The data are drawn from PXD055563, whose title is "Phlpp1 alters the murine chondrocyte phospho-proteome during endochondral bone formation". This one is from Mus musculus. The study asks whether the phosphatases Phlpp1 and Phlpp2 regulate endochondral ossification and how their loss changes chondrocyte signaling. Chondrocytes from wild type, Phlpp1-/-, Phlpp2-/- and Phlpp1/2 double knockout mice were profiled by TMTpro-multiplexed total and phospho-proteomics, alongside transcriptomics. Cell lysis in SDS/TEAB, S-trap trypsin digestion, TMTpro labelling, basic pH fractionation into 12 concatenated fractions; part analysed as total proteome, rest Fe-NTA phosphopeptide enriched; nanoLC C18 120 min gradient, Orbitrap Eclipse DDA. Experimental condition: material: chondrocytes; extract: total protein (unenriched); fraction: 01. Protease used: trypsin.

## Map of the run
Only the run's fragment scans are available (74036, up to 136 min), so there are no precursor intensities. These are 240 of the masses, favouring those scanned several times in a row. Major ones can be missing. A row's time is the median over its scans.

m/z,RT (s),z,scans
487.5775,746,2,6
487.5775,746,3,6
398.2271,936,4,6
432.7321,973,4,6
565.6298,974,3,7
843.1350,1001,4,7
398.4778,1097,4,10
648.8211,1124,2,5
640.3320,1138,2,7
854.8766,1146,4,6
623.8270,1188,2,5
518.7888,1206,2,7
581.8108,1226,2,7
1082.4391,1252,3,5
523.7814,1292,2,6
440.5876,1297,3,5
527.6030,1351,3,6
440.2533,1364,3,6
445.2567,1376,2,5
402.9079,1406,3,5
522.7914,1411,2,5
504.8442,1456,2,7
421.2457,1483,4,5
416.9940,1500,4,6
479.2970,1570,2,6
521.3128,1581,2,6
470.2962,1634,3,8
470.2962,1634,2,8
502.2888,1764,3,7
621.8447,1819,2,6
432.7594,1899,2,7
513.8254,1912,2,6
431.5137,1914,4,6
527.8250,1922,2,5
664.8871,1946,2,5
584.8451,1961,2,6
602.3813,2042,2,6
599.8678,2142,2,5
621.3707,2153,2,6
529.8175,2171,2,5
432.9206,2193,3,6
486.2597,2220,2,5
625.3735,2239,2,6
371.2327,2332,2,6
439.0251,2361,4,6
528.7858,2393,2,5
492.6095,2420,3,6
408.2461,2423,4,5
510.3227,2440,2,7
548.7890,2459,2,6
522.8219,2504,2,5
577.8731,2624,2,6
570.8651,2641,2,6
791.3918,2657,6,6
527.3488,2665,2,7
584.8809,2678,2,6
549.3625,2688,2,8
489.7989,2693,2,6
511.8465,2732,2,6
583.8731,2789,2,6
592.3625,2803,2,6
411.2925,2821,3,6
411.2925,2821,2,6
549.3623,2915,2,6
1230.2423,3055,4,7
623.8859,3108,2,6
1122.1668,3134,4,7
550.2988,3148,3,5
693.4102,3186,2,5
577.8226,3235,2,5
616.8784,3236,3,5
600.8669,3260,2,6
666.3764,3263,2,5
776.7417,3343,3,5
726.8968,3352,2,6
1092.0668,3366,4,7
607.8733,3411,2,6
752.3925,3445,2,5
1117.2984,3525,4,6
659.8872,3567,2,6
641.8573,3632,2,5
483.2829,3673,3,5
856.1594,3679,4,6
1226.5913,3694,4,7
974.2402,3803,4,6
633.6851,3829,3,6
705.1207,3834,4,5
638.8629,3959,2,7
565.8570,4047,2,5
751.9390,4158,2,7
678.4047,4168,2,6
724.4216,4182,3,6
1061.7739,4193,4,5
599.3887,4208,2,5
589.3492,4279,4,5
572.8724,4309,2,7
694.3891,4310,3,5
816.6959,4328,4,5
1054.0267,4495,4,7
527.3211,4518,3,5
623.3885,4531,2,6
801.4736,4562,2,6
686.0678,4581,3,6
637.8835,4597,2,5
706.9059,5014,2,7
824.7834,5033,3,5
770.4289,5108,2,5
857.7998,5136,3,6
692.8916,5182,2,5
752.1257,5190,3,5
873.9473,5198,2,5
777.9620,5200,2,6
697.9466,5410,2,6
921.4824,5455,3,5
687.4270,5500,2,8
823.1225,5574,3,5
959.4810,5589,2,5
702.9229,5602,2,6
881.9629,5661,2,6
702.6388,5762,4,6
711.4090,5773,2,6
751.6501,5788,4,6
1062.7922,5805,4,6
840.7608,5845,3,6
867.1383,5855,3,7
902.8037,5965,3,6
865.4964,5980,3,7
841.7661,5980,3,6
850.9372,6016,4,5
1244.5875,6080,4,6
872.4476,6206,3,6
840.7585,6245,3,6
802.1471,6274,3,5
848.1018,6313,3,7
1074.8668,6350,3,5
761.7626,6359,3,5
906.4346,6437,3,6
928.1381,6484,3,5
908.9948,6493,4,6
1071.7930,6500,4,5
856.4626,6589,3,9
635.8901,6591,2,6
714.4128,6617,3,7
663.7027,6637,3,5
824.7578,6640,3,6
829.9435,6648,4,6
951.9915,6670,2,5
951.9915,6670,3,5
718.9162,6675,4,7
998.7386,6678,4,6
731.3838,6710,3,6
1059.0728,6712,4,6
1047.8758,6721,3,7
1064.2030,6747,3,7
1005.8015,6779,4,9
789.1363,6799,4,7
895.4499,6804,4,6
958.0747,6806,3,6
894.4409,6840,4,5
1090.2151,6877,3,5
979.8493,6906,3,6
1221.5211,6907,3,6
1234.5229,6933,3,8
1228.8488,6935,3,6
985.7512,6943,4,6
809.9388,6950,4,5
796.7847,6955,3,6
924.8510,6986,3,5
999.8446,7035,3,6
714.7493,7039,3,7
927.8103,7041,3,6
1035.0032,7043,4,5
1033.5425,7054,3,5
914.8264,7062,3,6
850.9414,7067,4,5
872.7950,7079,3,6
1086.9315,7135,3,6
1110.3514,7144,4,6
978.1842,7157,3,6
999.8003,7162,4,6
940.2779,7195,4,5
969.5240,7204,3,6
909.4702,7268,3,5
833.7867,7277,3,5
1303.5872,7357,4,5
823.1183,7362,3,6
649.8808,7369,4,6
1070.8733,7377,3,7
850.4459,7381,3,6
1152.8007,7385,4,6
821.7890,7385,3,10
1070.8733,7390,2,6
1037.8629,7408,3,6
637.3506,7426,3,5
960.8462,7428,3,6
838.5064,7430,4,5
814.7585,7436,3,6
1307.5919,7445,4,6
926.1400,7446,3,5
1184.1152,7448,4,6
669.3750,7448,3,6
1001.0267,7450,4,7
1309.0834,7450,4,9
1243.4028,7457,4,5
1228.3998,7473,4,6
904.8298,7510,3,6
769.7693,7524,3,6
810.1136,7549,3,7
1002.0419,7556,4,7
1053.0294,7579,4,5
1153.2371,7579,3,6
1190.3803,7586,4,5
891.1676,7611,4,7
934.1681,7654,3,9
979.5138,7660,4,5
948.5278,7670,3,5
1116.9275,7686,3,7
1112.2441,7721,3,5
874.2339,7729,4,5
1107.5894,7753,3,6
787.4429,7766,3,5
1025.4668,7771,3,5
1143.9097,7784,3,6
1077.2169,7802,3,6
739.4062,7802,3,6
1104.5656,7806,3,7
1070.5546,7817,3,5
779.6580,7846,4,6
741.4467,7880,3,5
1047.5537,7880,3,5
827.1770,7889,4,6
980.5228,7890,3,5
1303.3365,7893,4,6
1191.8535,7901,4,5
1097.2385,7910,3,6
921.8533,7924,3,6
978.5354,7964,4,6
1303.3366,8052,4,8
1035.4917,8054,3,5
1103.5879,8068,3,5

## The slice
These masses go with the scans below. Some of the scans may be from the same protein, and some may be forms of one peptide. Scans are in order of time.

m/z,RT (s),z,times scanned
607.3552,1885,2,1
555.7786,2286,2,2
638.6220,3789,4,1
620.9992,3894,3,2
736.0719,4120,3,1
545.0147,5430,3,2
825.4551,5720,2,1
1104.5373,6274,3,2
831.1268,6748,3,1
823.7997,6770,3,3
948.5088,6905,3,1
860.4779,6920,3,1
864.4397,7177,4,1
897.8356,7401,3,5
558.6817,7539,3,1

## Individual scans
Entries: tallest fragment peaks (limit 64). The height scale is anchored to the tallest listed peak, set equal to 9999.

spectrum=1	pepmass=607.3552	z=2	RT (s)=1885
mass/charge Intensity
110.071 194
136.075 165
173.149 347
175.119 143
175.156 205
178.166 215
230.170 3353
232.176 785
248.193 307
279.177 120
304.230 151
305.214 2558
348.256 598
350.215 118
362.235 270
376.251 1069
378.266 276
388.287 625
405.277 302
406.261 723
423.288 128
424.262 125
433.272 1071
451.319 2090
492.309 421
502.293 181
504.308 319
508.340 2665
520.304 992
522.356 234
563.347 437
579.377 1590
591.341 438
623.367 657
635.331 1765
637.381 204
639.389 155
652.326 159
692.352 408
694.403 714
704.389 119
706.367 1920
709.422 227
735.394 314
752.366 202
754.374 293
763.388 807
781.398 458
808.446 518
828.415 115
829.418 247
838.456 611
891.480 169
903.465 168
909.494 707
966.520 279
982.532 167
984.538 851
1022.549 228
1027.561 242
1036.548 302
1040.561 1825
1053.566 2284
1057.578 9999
Sequences that fit: {"(tmtpro)-AGSDGAK(tmtpro)": "99%"}
From: Chloride intracellular channel protein 1 (Clic1, Q9Z1Q5)
Fragment assignments:
305.21 → tag ion
451.32 → y1
635.33 → b4
579.38 → y3
433.27 → b2
376.25 → b1
520.30 → b3
763.39 → b6
694.40 → y4
838.46 → y6
348.26 → a1
492.31 → a3
692.35 → b5
735.39 → a6
405.28 → a2
522.36 → y2
502.29 → b3-H2O

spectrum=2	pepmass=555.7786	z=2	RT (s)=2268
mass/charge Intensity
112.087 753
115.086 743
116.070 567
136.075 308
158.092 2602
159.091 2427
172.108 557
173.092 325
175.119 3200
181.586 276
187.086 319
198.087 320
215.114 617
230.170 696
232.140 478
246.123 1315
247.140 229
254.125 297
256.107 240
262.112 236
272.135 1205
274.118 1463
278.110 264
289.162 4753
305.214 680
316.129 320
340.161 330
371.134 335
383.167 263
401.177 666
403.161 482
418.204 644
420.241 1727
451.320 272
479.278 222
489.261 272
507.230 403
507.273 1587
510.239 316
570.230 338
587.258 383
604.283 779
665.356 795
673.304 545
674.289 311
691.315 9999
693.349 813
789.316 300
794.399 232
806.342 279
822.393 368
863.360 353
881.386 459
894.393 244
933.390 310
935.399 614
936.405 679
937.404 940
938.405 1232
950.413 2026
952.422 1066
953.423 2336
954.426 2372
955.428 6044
Sequences that fit: {"(tmtpro)-DSWEGGR": "99%"}
From: Transmembrane glycoprotein NMB (Gpnmb, Q99P91)
Fragment assignments:
691.32 → y6
289.16 → y3
175.12 → y1
158.09 → y1-NH3
159.09 → immonium W
420.24 → b1
507.27 → b2
274.12 → internal SW
246.12 → internal SW-CO
272.14 → y3-NH3
693.35 → b3
665.36 → a3
604.28 → y5
112.09 → immonium R-NH3
305.21 → tag ion
401.18 → y4-NH3
418.20 → y4
215.11 → y2-NH3
673.30 → y6-H2O
403.16 → internal SWE
232.14 → y2
587.26 → y5-NH3
822.39 → b4
316.13 → internal WE
674.29 → y6-NH3
489.26 → b2-H2O
256.11 → internal SW-H2O
794.40 → a4
479.28 → a2

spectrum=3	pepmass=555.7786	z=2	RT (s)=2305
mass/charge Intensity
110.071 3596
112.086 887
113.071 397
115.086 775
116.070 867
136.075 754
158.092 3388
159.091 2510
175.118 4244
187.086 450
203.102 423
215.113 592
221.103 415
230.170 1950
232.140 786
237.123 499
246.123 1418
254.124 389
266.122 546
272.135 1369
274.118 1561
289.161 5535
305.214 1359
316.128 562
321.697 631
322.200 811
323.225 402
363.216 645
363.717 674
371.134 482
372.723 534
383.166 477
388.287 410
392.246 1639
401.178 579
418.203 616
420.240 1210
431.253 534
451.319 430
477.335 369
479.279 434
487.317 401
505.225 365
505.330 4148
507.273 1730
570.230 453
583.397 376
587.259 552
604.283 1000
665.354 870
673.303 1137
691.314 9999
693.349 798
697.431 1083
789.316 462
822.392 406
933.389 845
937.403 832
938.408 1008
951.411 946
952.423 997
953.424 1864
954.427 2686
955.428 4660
Same precursor as scan 2. Shared peaks include scan 2's b3, b4, y1, y2, y3, y4, y5 and y6.
Sequences that fit: {"(tmtpro)-DSWEGGR": "99%"}
From: Transmembrane glycoprotein NMB (Gpnmb, Q99P91)
Fragment assignments:
691.31 → y6
289.16 → y3
175.12 → y1
158.09 → y1-NH3
159.09 → immonium W
507.27 → b2
392.25 → a1
274.12 → internal SW
246.12 → internal SW-CO
272.14 → y3-NH3
305.21 → tag ion
420.24 → b1
673.30 → y6-H2O
604.28 → y5
112.09 → immonium R-NH3
665.35 → a3
693.35 → b3
232.14 → y2
418.20 → y4
215.11 → y2-NH3
401.18 → y4-NH3
316.13 → internal WE
587.26 → y5-NH3
479.28 → a2
822.39 → b4

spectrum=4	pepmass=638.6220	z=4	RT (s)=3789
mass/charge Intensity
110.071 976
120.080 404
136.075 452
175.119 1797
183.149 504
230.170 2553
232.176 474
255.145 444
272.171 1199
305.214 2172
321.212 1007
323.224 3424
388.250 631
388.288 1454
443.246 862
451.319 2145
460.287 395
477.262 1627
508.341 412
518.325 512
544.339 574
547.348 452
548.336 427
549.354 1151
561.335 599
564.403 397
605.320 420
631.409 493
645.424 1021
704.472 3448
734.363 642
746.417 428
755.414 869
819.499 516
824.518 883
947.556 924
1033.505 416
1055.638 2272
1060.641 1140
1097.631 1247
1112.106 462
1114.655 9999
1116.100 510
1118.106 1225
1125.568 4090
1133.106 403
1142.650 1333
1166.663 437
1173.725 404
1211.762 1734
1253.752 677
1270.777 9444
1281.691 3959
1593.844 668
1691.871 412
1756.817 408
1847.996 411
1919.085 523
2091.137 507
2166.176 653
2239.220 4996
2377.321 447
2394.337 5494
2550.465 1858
Sequences that fit: {"(tmtpro)-GDQEK(tmtpro)DPLLQDK(tmtpro)PR": "99%"}
From: Transmembrane glycoprotein NMB (Gpnmb, Q99P91)
Fragment assignments:
1270.78 → y8
1281.69 → b6
704.47 → y3
305.21 → tag ion
175.12 → y1
477.26 → b2
272.17 → y2
1060.64 → y6
947.56 → y5
1253.75 → y8-NH3
734.36 → b4
819.50 → y4
255.15 → y2-NH3
1166.66 → b5
746.42 → b8++
605.32 → b3
1848.00 → b11
1173.73 → y7

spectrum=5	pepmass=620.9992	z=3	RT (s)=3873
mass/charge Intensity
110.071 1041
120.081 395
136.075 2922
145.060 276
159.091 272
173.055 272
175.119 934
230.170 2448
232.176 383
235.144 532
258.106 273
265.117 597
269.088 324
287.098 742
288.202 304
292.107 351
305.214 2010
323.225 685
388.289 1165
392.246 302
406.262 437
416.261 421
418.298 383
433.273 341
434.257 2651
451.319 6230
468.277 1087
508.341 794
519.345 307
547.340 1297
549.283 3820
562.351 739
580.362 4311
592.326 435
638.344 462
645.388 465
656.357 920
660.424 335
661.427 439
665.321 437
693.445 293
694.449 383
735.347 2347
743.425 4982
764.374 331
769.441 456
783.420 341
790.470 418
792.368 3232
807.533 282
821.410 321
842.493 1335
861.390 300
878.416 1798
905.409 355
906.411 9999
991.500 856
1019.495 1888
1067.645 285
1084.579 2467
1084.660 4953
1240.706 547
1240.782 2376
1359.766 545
Sequences that fit: {"(tmtpro)-EDAN(deam)GNIVYEK(tmtpro)": "98%"}
From: Transmembrane glycoprotein NMB (Gpnmb, Q99P91)
Fragment assignments:
906.41 → b6
451.32 → y1
743.43 → y3
580.36 → y2
549.28 → b2
792.37 → b5
136.08 → immonium Y
434.26 → b1
735.35 → b4
305.21 → tag ion
1019.50 → b7
878.42 → a6
842.49 → y4
991.50 → a7
287.10 → internal N(deam)GN
562.35 → y2-H2O
406.26 → a1
592.33 → a3
764.37 → a5
145.06 → internal N(deam)G-CO
173.06 → internal N(deam)G

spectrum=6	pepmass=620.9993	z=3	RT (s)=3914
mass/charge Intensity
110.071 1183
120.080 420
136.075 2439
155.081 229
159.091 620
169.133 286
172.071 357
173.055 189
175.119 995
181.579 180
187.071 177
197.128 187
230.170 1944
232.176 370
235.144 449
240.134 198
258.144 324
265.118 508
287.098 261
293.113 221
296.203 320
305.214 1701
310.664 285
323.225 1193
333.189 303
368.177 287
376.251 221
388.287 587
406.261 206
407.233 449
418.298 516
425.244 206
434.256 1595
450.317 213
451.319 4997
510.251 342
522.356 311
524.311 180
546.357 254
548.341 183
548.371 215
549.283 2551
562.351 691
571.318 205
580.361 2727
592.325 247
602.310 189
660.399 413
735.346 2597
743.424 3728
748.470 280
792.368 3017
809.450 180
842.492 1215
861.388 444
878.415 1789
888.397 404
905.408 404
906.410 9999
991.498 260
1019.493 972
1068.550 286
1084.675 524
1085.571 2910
The same precursor as scan 5. Shared peaks include that scan's b4, b5, b6, b7, y1, y2, y3 and y4.
Sequences that fit: {"(tmtpro)-EDAN(deam)GNIVYEK(tmtpro)": "99%"}
From: Transmembrane glycoprotein NMB (Gpnmb, Q99P91)
Fragment assignments:
906.41 → b6
451.32 → y1
743.42 → y3
792.37 → b5
580.36 → y2
735.35 → b4
549.28 → b2
136.08 → immonium Y
878.42 → a6
305.21 → tag ion
434.26 → b1
842.49 → y4
1019.49 → b7
562.35 → y2-H2O
265.12 → internal YE-CO
888.40 → b6-H2O
172.07 → internal GN
287.10 → internal N(deam)GN
991.50 → a7
592.33 → a3
293.11 → internal YE
406.26 → a1
602.31 → b3-H2O
173.06 → internal N(deam)G
187.07 → internal DA

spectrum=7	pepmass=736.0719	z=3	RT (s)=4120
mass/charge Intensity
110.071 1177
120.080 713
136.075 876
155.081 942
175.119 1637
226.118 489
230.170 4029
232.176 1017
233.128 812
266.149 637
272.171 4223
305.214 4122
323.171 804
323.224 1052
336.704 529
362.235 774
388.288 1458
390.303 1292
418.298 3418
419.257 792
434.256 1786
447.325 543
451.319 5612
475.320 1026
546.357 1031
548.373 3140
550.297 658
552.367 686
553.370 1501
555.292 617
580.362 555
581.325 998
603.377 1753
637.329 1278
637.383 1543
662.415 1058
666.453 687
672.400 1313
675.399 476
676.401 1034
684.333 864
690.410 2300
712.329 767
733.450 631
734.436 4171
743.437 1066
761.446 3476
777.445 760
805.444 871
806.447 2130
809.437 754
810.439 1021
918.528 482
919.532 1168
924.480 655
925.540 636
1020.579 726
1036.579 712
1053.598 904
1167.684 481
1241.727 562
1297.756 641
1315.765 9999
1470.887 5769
Sequences that fit: {"(tmtpro)-GLQSAPPAGPYEPGEK(tmtpro)": "99%"}
From: Protein diaphanous homolog 3 (Diaph3, Q9Z207)
Fragment assignments:
451.32 → y1
734.44 → y4
305.21 → tag ion
761.45 → b5
690.41 → b4
603.38 → b3
637.38 → y3
672.40 → b4-H2O
743.44 → b5-H2O
662.42 → a4
475.32 → b2
136.08 → immonium Y
323.17 → internal PPAG
362.24 → b1
266.15 → internal APP
733.45 → a5
580.36 → y2
447.33 → a2
226.12 → internal PAG

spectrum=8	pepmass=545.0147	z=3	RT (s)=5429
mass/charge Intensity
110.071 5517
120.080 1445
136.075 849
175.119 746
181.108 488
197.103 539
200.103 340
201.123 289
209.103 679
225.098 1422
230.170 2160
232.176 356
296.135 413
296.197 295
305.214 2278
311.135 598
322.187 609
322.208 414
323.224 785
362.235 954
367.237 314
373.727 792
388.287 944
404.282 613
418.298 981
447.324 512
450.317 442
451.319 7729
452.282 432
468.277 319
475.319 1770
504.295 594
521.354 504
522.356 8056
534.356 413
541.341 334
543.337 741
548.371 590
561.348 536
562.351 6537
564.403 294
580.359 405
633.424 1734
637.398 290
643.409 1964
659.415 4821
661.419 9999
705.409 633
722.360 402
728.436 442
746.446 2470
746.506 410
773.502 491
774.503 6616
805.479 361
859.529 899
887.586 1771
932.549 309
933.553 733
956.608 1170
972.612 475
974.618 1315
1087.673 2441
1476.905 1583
Sequences that fit: {"(tmtpro)-GLSVLLSHAK(tmtpro)": "99%"}
From: Transmembrane glycoprotein NMB (Gpnmb, Q99P91)
Fragment assignments:
661.42 → b4
522.36 → y2
451.32 → y1
774.50 → b5
562.35 → b3
110.07 → immonium H
659.42 → y3
746.45 → y4
305.21 → tag ion
643.41 → b4-H2O
887.59 → b6
475.32 → b2
633.42 → a4
225.10 → internal SH
974.62 → b7
956.61 → b7-H2O
362.24 → b1
859.53 → y5
373.73 → y4++
209.10 → internal HA
197.10 → internal SH-CO
447.32 → a2
181.11 → internal HA-CO
972.61 → y6
728.44 → y4-H2O
534.36 → a3
296.14 → internal SHA
746.51 → a5
201.12 → internal LS

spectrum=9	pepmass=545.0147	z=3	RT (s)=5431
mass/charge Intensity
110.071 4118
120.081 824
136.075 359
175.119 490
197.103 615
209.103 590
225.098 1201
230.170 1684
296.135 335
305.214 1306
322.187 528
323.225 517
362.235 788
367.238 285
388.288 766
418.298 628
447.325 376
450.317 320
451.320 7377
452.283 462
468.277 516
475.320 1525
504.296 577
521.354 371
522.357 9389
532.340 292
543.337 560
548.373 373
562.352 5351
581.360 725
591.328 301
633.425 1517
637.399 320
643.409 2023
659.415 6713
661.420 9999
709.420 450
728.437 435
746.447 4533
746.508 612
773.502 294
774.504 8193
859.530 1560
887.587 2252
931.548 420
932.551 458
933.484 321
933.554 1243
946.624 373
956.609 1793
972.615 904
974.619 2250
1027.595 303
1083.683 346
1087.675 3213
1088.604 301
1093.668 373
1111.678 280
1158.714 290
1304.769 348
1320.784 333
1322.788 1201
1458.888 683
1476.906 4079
Same precursor as scan 8 and at about the same time. Shared peaks include scan 8's b6, b7, y1, y2, y3, y4, y5 and y6.
Sequences that fit: {"(tmtpro)-GLSVLLSHAK(tmtpro)": "99%"}
From: Transmembrane glycoprotein NMB (Gpnmb, Q99P91)
Fragment assignments:
661.42 → b4
522.36 → y2
774.50 → b5
451.32 → y1
659.42 → y3
562.35 → b3
746.45 → y4
110.07 → immonium H
887.59 → b6
974.62 → b7
643.41 → b4-H2O
956.61 → b7-H2O
859.53 → y5
475.32 → b2
633.43 → a4
305.21 → tag ion
225.10 → internal SH
972.62 → y6
362.24 → b1
197.10 → internal SH-CO
746.51 → a5
209.10 → internal HA
728.44 → y4-H2O
447.33 → a2
1093.67 → b8-H2O
946.62 → a7
1083.68 → a8
296.14 → internal SHA
1158.71 → y8
1111.68 → b8

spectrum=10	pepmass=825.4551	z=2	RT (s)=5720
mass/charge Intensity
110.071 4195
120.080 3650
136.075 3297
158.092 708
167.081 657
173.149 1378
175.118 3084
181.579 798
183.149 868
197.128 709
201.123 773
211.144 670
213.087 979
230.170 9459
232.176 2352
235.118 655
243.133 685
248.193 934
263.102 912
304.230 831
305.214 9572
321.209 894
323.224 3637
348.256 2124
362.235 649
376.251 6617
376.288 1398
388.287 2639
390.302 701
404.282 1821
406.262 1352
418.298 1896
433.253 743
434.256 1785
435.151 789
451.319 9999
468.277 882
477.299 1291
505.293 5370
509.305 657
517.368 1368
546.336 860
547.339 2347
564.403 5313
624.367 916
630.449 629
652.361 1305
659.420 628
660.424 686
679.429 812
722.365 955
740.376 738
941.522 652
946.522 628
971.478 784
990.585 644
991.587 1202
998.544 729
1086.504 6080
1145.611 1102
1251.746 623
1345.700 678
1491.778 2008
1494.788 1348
Sequences that fit: {"(tmtpro)-AEFGDFDIK(tmtpro)": "99%"}
From: PHD finger protein 6 (Phf6, Q9D4J7)
Fragment assignments:
451.32 → y1
305.21 → tag ion
376.25 → b1
1086.50 → b7
505.29 → b2
564.40 → y2
120.08 → immonium F
348.26 → a1
652.36 → b3
477.30 → a2
1145.61 → y7
624.37 → a3
679.43 → y3
435.15 → internal GDFD
971.48 → b6
998.54 → y6
941.52 → y5

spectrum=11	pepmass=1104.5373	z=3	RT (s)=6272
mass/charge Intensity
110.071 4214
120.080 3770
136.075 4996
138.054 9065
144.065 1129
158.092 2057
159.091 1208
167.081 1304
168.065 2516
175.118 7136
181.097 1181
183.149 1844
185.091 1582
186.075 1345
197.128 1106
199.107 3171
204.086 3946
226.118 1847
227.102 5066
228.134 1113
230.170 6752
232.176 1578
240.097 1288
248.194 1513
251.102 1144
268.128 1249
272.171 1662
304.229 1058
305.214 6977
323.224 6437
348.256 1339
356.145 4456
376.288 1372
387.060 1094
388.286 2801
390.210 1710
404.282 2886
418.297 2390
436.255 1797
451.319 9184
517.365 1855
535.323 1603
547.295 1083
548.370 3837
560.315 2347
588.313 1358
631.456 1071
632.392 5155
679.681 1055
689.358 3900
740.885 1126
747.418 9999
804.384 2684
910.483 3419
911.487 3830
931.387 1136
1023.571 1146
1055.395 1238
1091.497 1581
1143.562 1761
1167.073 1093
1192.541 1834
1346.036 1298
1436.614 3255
Sequences that fit: {"(tmtpro)-VLDN(deam)YLTSPLPEEVDETSAEDEGISQR": "99%"}
From: Chloride intracellular channel protein 1 (Clic1, Q9Z1Q5)
Fragment assignments:
747.42 → b4
175.12 → y1
305.21 → tag ion
632.39 → b3
136.08 → immonium Y
356.15 → internal PEE
689.36 → y6
911.49 → b5 13C
910.48 → b5
1436.61 → y13
404.28 → b1
804.38 → y7
560.32 → y5
158.09 → y1-NH3
517.37 → b2
1192.54 → y11
390.21 → y3
1091.50 → y10
376.29 → a1
1023.57 → b6

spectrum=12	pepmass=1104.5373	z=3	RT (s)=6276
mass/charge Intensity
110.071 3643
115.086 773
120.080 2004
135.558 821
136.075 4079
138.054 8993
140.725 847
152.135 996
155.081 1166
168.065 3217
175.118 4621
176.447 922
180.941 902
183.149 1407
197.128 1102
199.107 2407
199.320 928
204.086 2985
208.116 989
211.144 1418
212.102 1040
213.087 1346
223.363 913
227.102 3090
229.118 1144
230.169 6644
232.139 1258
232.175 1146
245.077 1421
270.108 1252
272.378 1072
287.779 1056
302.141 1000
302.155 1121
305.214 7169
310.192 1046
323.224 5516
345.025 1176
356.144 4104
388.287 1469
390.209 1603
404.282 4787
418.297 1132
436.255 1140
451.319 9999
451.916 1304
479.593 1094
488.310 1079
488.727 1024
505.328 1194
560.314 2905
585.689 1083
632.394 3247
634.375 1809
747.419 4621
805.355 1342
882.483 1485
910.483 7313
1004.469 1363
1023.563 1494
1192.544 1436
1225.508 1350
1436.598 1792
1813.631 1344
The same precursor as scan 11 and at about the same time. Shared peaks include scan 11's b4, b5, b6, y1, y3, y5, y11 and y13.
Sequences that fit: {"(tmtpro)-VLDN(deam)YLTSPLPEEVDETSAEDEGISQR": "90%"}
From: Chloride intracellular channel protein 1 (Clic1, Q9Z1Q5)
Fragment assignments:
910.48 → b5
305.21 → tag ion
404.28 → b1
175.12 → y1
747.42 → b4
356.14 → internal PEE
136.08 → immonium Y
632.39 → b3
560.31 → y5
1436.60 → y13
390.21 → y3
1023.56 → b6
882.48 → a5
1192.54 → y11
1004.47 → y9

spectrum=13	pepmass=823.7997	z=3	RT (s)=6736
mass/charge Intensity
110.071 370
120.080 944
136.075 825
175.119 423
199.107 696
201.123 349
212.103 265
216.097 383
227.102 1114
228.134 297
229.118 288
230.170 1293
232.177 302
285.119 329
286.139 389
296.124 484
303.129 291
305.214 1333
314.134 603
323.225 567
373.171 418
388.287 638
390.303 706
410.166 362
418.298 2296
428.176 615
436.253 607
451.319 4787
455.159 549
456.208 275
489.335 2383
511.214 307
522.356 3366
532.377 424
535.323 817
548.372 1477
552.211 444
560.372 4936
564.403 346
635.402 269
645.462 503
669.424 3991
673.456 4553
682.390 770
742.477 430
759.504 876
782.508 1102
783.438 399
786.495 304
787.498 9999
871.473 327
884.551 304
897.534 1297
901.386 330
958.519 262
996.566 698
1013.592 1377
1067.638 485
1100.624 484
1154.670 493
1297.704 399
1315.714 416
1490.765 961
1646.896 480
Sequences that fit: {"(tmtpro)-LAALNPESNTSGLDIFAK(tmtpro)": "99%"}
From: Chloride intracellular channel protein 1 (Clic1, Q9Z1Q5)
Fragment assignments:
787.50 → b5
560.37 → b3
451.32 → y1
673.46 → b4
669.42 → y3
522.36 → y2
489.34 → b2
418.30 → b1
1013.59 → b7
305.21 → tag ion
897.53 → y5
227.10 → internal PE
782.51 → y4
120.08 → immonium F
759.50 → a5
390.30 → a1
996.57 → b7-NH3
199.11 → internal PE-CO
428.18 → internal NPES
314.13 → internal PES
645.46 → a4
1154.67 → y8
1067.64 → y7
1100.62 → b8
296.12 → internal PES-H2O
532.38 → a3
373.17 → internal SGLD
1315.71 → b10
1297.70 → b10-H2O
286.14 → internal GLD
216.10 → internal NT
201.12 → internal LD-CO
285.12 → internal SNT-H2O
884.55 → b6
228.13 → internal LN
303.13 → internal SNT
229.12 → internal LD
212.10 → internal NP

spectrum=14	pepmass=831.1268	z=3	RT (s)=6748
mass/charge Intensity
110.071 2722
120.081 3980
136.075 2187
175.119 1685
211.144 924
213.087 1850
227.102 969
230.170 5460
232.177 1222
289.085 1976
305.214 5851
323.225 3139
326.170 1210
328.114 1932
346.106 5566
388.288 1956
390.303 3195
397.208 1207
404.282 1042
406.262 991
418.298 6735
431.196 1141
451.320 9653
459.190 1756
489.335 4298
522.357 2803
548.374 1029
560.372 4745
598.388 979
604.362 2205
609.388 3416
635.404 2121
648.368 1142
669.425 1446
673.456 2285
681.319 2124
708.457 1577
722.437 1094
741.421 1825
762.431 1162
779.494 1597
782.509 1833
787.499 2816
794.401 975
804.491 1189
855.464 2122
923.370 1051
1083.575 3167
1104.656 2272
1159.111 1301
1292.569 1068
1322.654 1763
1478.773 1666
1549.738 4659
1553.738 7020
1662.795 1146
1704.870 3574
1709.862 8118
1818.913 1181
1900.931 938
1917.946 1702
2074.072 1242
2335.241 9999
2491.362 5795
Compared with scan 13, this peptide measures about 21.98 Da heavier. Recurring here: scan 13's b2, b3, b4, b5, y1, y2, y3 and y4.
Sequences that fit: {"(tmtpro)-LAALNPESNTSGLDIFAK(tmtpro), carrying a sodium ion in place of a proton (+21.982 Da) at an undetermined site": "90%"}
From: Chloride intracellular channel protein 1 (Clic1, Q9Z1Q5)
Fragment assignments:
451.32 → y1
1709.86 → b14
418.30 → b1
305.21 → tag ion
2491.36 → precursor
560.37 → b3
489.34 → b2
120.08 → immonium F
1704.87 → y13
390.30 → a1
787.50 → b5
522.36 → y2
673.46 → b4
782.51 → y4
669.43 → y3
2074.07 → y17
1818.91 → y14

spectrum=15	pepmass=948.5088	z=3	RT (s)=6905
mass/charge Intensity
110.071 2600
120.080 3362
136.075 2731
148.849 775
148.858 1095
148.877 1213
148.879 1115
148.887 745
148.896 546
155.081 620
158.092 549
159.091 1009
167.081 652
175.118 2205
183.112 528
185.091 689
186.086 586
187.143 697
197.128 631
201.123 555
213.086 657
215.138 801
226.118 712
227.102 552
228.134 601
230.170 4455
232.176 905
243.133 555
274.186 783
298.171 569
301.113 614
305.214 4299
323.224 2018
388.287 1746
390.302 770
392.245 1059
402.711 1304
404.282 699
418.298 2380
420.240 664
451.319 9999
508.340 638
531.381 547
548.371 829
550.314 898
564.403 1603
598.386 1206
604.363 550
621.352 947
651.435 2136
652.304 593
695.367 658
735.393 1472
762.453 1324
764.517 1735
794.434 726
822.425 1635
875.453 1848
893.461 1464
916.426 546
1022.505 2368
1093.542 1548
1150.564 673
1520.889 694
Sequences that fit: {"(tmtpro)-SASANSAEAGGDTVTLDDILSLK(tmtpro)": "99%"}
From: Transcription factor 20 (Tcf20, Q9EPQ8)
Fragment assignments:
451.32 → y1
305.21 → tag ion
1022.51 → b8
651.44 → y3
875.45 → b7-H2O
764.52 → y4
822.43 → b6
564.40 → y2
1093.54 → b9
735.39 → b5
893.46 → b7
392.25 → b1
621.35 → b4
550.31 → b3
794.43 → a6
1150.56 → b10
301.11 → internal AGGD
186.09 → internal AGG

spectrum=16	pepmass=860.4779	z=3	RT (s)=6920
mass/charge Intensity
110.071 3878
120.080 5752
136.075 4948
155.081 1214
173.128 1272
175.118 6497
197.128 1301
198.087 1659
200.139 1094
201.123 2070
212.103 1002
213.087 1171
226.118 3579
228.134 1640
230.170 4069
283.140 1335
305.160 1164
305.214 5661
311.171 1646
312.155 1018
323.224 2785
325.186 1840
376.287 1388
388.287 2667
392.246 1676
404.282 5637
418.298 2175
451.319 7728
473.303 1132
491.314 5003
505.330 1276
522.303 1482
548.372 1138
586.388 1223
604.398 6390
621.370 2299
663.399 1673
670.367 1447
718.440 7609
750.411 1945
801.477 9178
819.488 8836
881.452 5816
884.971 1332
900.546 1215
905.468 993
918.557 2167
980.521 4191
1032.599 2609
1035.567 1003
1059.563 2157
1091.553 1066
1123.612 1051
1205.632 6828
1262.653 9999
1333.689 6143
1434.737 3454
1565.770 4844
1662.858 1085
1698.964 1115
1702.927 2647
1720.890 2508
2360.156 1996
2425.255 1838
Sequences that fit: {"(tmtpro)-VSINTVNLTAGPQVMEVTVFR": "99%"}
From: Transmembrane glycoprotein NMB (Gpnmb, Q99P91)
Fragment assignments:
1262.65 → y11
801.48 → b5-H2O
819.49 → b5
718.44 → b4
1205.63 → y10
175.12 → y1
604.40 → b3
1333.69 → y12
881.45 → y7
120.08 → immonium F
305.21 → tag ion
404.28 → b1
491.31 → b2
980.52 → y8
226.12 → internal PQ
1434.74 → y13
1032.60 → b7
621.37 → y5
918.56 → b6
201.12 → internal SI
750.41 → y6
325.19 → internal PQV
228.13 → internal IN
522.30 → y4
376.29 → a1
283.14 → internal GPQ
173.13 → internal SI-CO
586.39 → b3-H2O
900.55 → b6-H2O
155.08 → internal GP
305.16 → y2-NH3
473.30 → b2-H2O
1698.96 → b14
200.14 → internal IN-CO
1091.55 → y9-NH3

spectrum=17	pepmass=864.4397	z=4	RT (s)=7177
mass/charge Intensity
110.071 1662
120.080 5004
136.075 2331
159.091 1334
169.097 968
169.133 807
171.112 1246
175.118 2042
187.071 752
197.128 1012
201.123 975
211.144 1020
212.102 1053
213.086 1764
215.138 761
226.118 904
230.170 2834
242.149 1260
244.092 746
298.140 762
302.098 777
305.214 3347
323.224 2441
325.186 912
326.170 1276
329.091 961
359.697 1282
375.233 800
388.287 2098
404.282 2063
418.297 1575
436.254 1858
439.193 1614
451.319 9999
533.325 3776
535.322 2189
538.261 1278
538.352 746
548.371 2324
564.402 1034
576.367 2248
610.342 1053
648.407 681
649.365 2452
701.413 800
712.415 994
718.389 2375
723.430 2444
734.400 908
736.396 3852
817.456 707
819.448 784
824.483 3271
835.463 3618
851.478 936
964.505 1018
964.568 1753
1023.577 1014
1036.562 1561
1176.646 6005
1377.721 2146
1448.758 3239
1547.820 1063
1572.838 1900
Sequences that fit: {"(tmtpro)-MVNSVEGC(cam)ADDALAGLVASNPDLQLLQGHR": "99%"}
From: Triokinase/FMN cyclase (Tkfc, Q8VC30)
Fragment assignments:
1176.65 → y10
736.40 → b4
835.46 → b5
305.21 → tag ion
1448.76 → y13
649.37 → b3
723.43 → y6
718.39 → b4-H2O
535.32 → b2
1377.72 → y12
175.12 → y1
436.25 → b1
964.57 → y8
110.07 → immonium H
326.17 → internal PDL
242.15 → internal LAG
1547.82 → y14
610.34 → y5
964.51 → b6
851.48 → y7
302.10 → internal ADD
817.46 → b5-H2O

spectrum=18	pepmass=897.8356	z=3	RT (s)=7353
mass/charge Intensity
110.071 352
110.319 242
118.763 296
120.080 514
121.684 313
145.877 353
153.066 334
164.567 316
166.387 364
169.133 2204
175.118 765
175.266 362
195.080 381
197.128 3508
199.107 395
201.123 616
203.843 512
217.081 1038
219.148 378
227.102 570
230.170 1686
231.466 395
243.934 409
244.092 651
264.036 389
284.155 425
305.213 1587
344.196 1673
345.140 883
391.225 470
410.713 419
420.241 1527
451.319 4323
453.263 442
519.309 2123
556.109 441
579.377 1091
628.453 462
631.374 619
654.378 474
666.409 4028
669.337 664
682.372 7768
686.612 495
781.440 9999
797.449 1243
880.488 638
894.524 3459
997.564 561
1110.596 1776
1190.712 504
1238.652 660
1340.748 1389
Sequences that fit: {"(tmtpro)-DVYVITDQIPVFVTMSQK(tmtpro)": "99%"}
From: Transmembrane glycoprotein NMB (Gpnmb, Q99P91)
Fragment assignments:
781.44 → b4
682.37 → b3
451.32 → y1
666.41 → y3
197.13 → internal PV
894.52 → b5
169.13 → internal PV-CO
519.31 → b2
1110.60 → b7
344.20 → internal PVF
305.21 → tag ion
420.24 → b1
1340.75 → y9
797.45 → y4
579.38 → y2
217.08 → internal TD
345.14 → internal TDQ
1238.65 → b8
244.09 → internal DQ
880.49 → y5-H2O
201.12 → internal VT
997.56 → y6
120.08 → immonium F
654.38 → a3

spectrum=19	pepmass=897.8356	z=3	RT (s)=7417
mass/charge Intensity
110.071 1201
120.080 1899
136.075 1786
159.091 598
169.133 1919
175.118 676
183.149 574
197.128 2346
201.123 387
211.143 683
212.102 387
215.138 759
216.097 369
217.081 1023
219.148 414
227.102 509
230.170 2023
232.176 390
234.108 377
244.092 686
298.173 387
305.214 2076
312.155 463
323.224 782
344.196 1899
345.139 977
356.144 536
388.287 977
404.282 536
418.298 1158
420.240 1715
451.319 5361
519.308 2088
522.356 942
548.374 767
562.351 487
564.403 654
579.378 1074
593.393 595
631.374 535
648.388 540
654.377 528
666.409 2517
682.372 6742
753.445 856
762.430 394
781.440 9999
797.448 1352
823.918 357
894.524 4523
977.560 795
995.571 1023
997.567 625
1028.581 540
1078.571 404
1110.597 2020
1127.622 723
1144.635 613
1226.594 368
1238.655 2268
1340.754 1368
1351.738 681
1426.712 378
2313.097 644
The same precursor as scan 18. The peaks in common include scan 18's b7, b8, y1, y2, y3, y4, y6 and y9.
Sequences that fit: {"(tmtpro)-DVYVITDQIPVFVTMSQK(tmtpro)": "99%"}
From: Transmembrane glycoprotein NMB (Gpnmb, Q99P91)
Fragment assignments:
781.44 → b4
682.37 → b3
451.32 → y1
894.52 → b5
666.41 → y3
197.13 → internal PV
1238.66 → b8
519.31 → b2
305.21 → tag ion
1110.60 → b7
169.13 → internal PV-CO
120.08 → immonium F
344.20 → internal PVF
136.08 → immonium Y
420.24 → b1
1340.75 → y9
797.45 → y4
579.38 → y2
217.08 → internal TD
995.57 → b6
345.14 → internal TDQ
753.45 → a4
977.56 → b6-H2O
215.14 → internal IT
244.09 → internal DQ
211.14 → internal IP
1351.74 → b9
997.57 → y6
1144.64 → y7
183.15 → internal IP-CO
654.38 → a3
562.35 → y2-NH3
201.12 → internal VT
216.10 → internal SQ

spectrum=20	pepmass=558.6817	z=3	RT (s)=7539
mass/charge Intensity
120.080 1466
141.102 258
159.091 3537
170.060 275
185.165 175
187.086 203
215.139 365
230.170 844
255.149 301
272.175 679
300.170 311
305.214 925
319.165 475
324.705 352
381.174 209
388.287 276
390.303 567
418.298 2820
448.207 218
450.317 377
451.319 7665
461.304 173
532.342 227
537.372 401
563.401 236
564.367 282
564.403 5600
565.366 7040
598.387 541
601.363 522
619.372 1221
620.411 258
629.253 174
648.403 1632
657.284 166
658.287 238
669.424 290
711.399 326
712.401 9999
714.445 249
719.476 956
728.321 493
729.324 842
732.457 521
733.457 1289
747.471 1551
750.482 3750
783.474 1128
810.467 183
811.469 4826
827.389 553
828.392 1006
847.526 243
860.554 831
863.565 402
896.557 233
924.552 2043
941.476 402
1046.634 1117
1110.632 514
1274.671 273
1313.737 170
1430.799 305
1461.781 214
Sequences that fit: {"(tmtpro)-LFM(ox)VLWLK(tmtpro)": "99%"}
From: Chloride intracellular channel protein 1 (Clic1, Q9Z1Q5)
Fragment assignments:
712.40 → b3
451.32 → y1
565.37 → b2
564.40 → y2
811.47 → b4
750.48 → y3
159.09 → immonium W
418.30 → b1
924.55 → b5
648.40 → b3-CH4SO
747.47 → b4-CH4SO
120.08 → immonium F
733.46 → y3-NH3
783.47 → a4
1046.63 → b6-CH4SO
305.21 → tag ion
860.55 → b5-CH4SO
272.18 → internal LW-CO
390.30 → a1
1110.63 → b6
863.57 → y4
537.37 → a2
300.17 → internal LW
896.56 → a5

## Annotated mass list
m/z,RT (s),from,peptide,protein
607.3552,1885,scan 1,(tmtpro)-AGSDGAK(tmtpro),Clic1
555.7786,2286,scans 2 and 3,(tmtpro)-DSWEGGR,Gpnmb
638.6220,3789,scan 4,(tmtpro)-GDQEK(tmtpro)DPLLQDK(tmtpro)PR,Gpnmb
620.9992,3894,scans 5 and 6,(tmtpro)-EDAN(deam)GNIVYEK(tmtpro),Gpnmb
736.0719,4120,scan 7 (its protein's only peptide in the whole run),(tmtpro)-GLQSAPPAGPYEPGEK(tmtpro),Diaph3 (rests on one peptide)
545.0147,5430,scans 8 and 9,(tmtpro)-GLSVLLSHAK(tmtpro),Gpnmb
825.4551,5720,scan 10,(tmtpro)-AEFGDFDIK(tmtpro),Phf6
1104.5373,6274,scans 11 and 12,(tmtpro)-VLDN(deam)YLTSPLPEEVDETSAEDEGISQR,Clic1
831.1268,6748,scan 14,(tmtpro)-LAALNPESNTSGLDIFAK(tmtpro) with a sodium ion in place of a proton (+21.982 Da); the site is not settled,Clic1
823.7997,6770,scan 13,(tmtpro)-LAALNPESNTSGLDIFAK(tmtpro),Clic1
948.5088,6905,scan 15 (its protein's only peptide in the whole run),(tmtpro)-SASANSAEAGGDTVTLDDILSLK(tmtpro),Tcf20 (rests on one peptide)
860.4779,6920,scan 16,(tmtpro)-VSINTVNLTAGPQVMEVTVFR,Gpnmb
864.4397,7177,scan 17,(tmtpro)-MVNSVEGC(cam)ADDALAGLVASNPDLQLLQGHR,Tkfc
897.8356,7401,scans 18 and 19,(tmtpro)-DVYVITDQIPVFVTMSQK(tmtpro),Gpnmb
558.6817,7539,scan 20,(tmtpro)-LFM(ox)VLWLK(tmtpro),Clic1

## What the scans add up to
- Scans 1, 11, 12, 13, 14 and 20: 4 peptides of Chloride intracellular channel protein 1 (Clic1, Q9Z1Q5). These scans cover residues 14-20, 30-37, 96-113 and 139-165 of its 241 residues.
- Scans 2, 3, 4, 5, 6, 8, 9, 16, 18 and 19: 6 peptides of Transmembrane glycoprotein NMB (Gpnmb, Q99P91). These scans cover residues 71-77, 108-118, 194-214, 228-245, 544-553 and 559-572 of its 574 residues.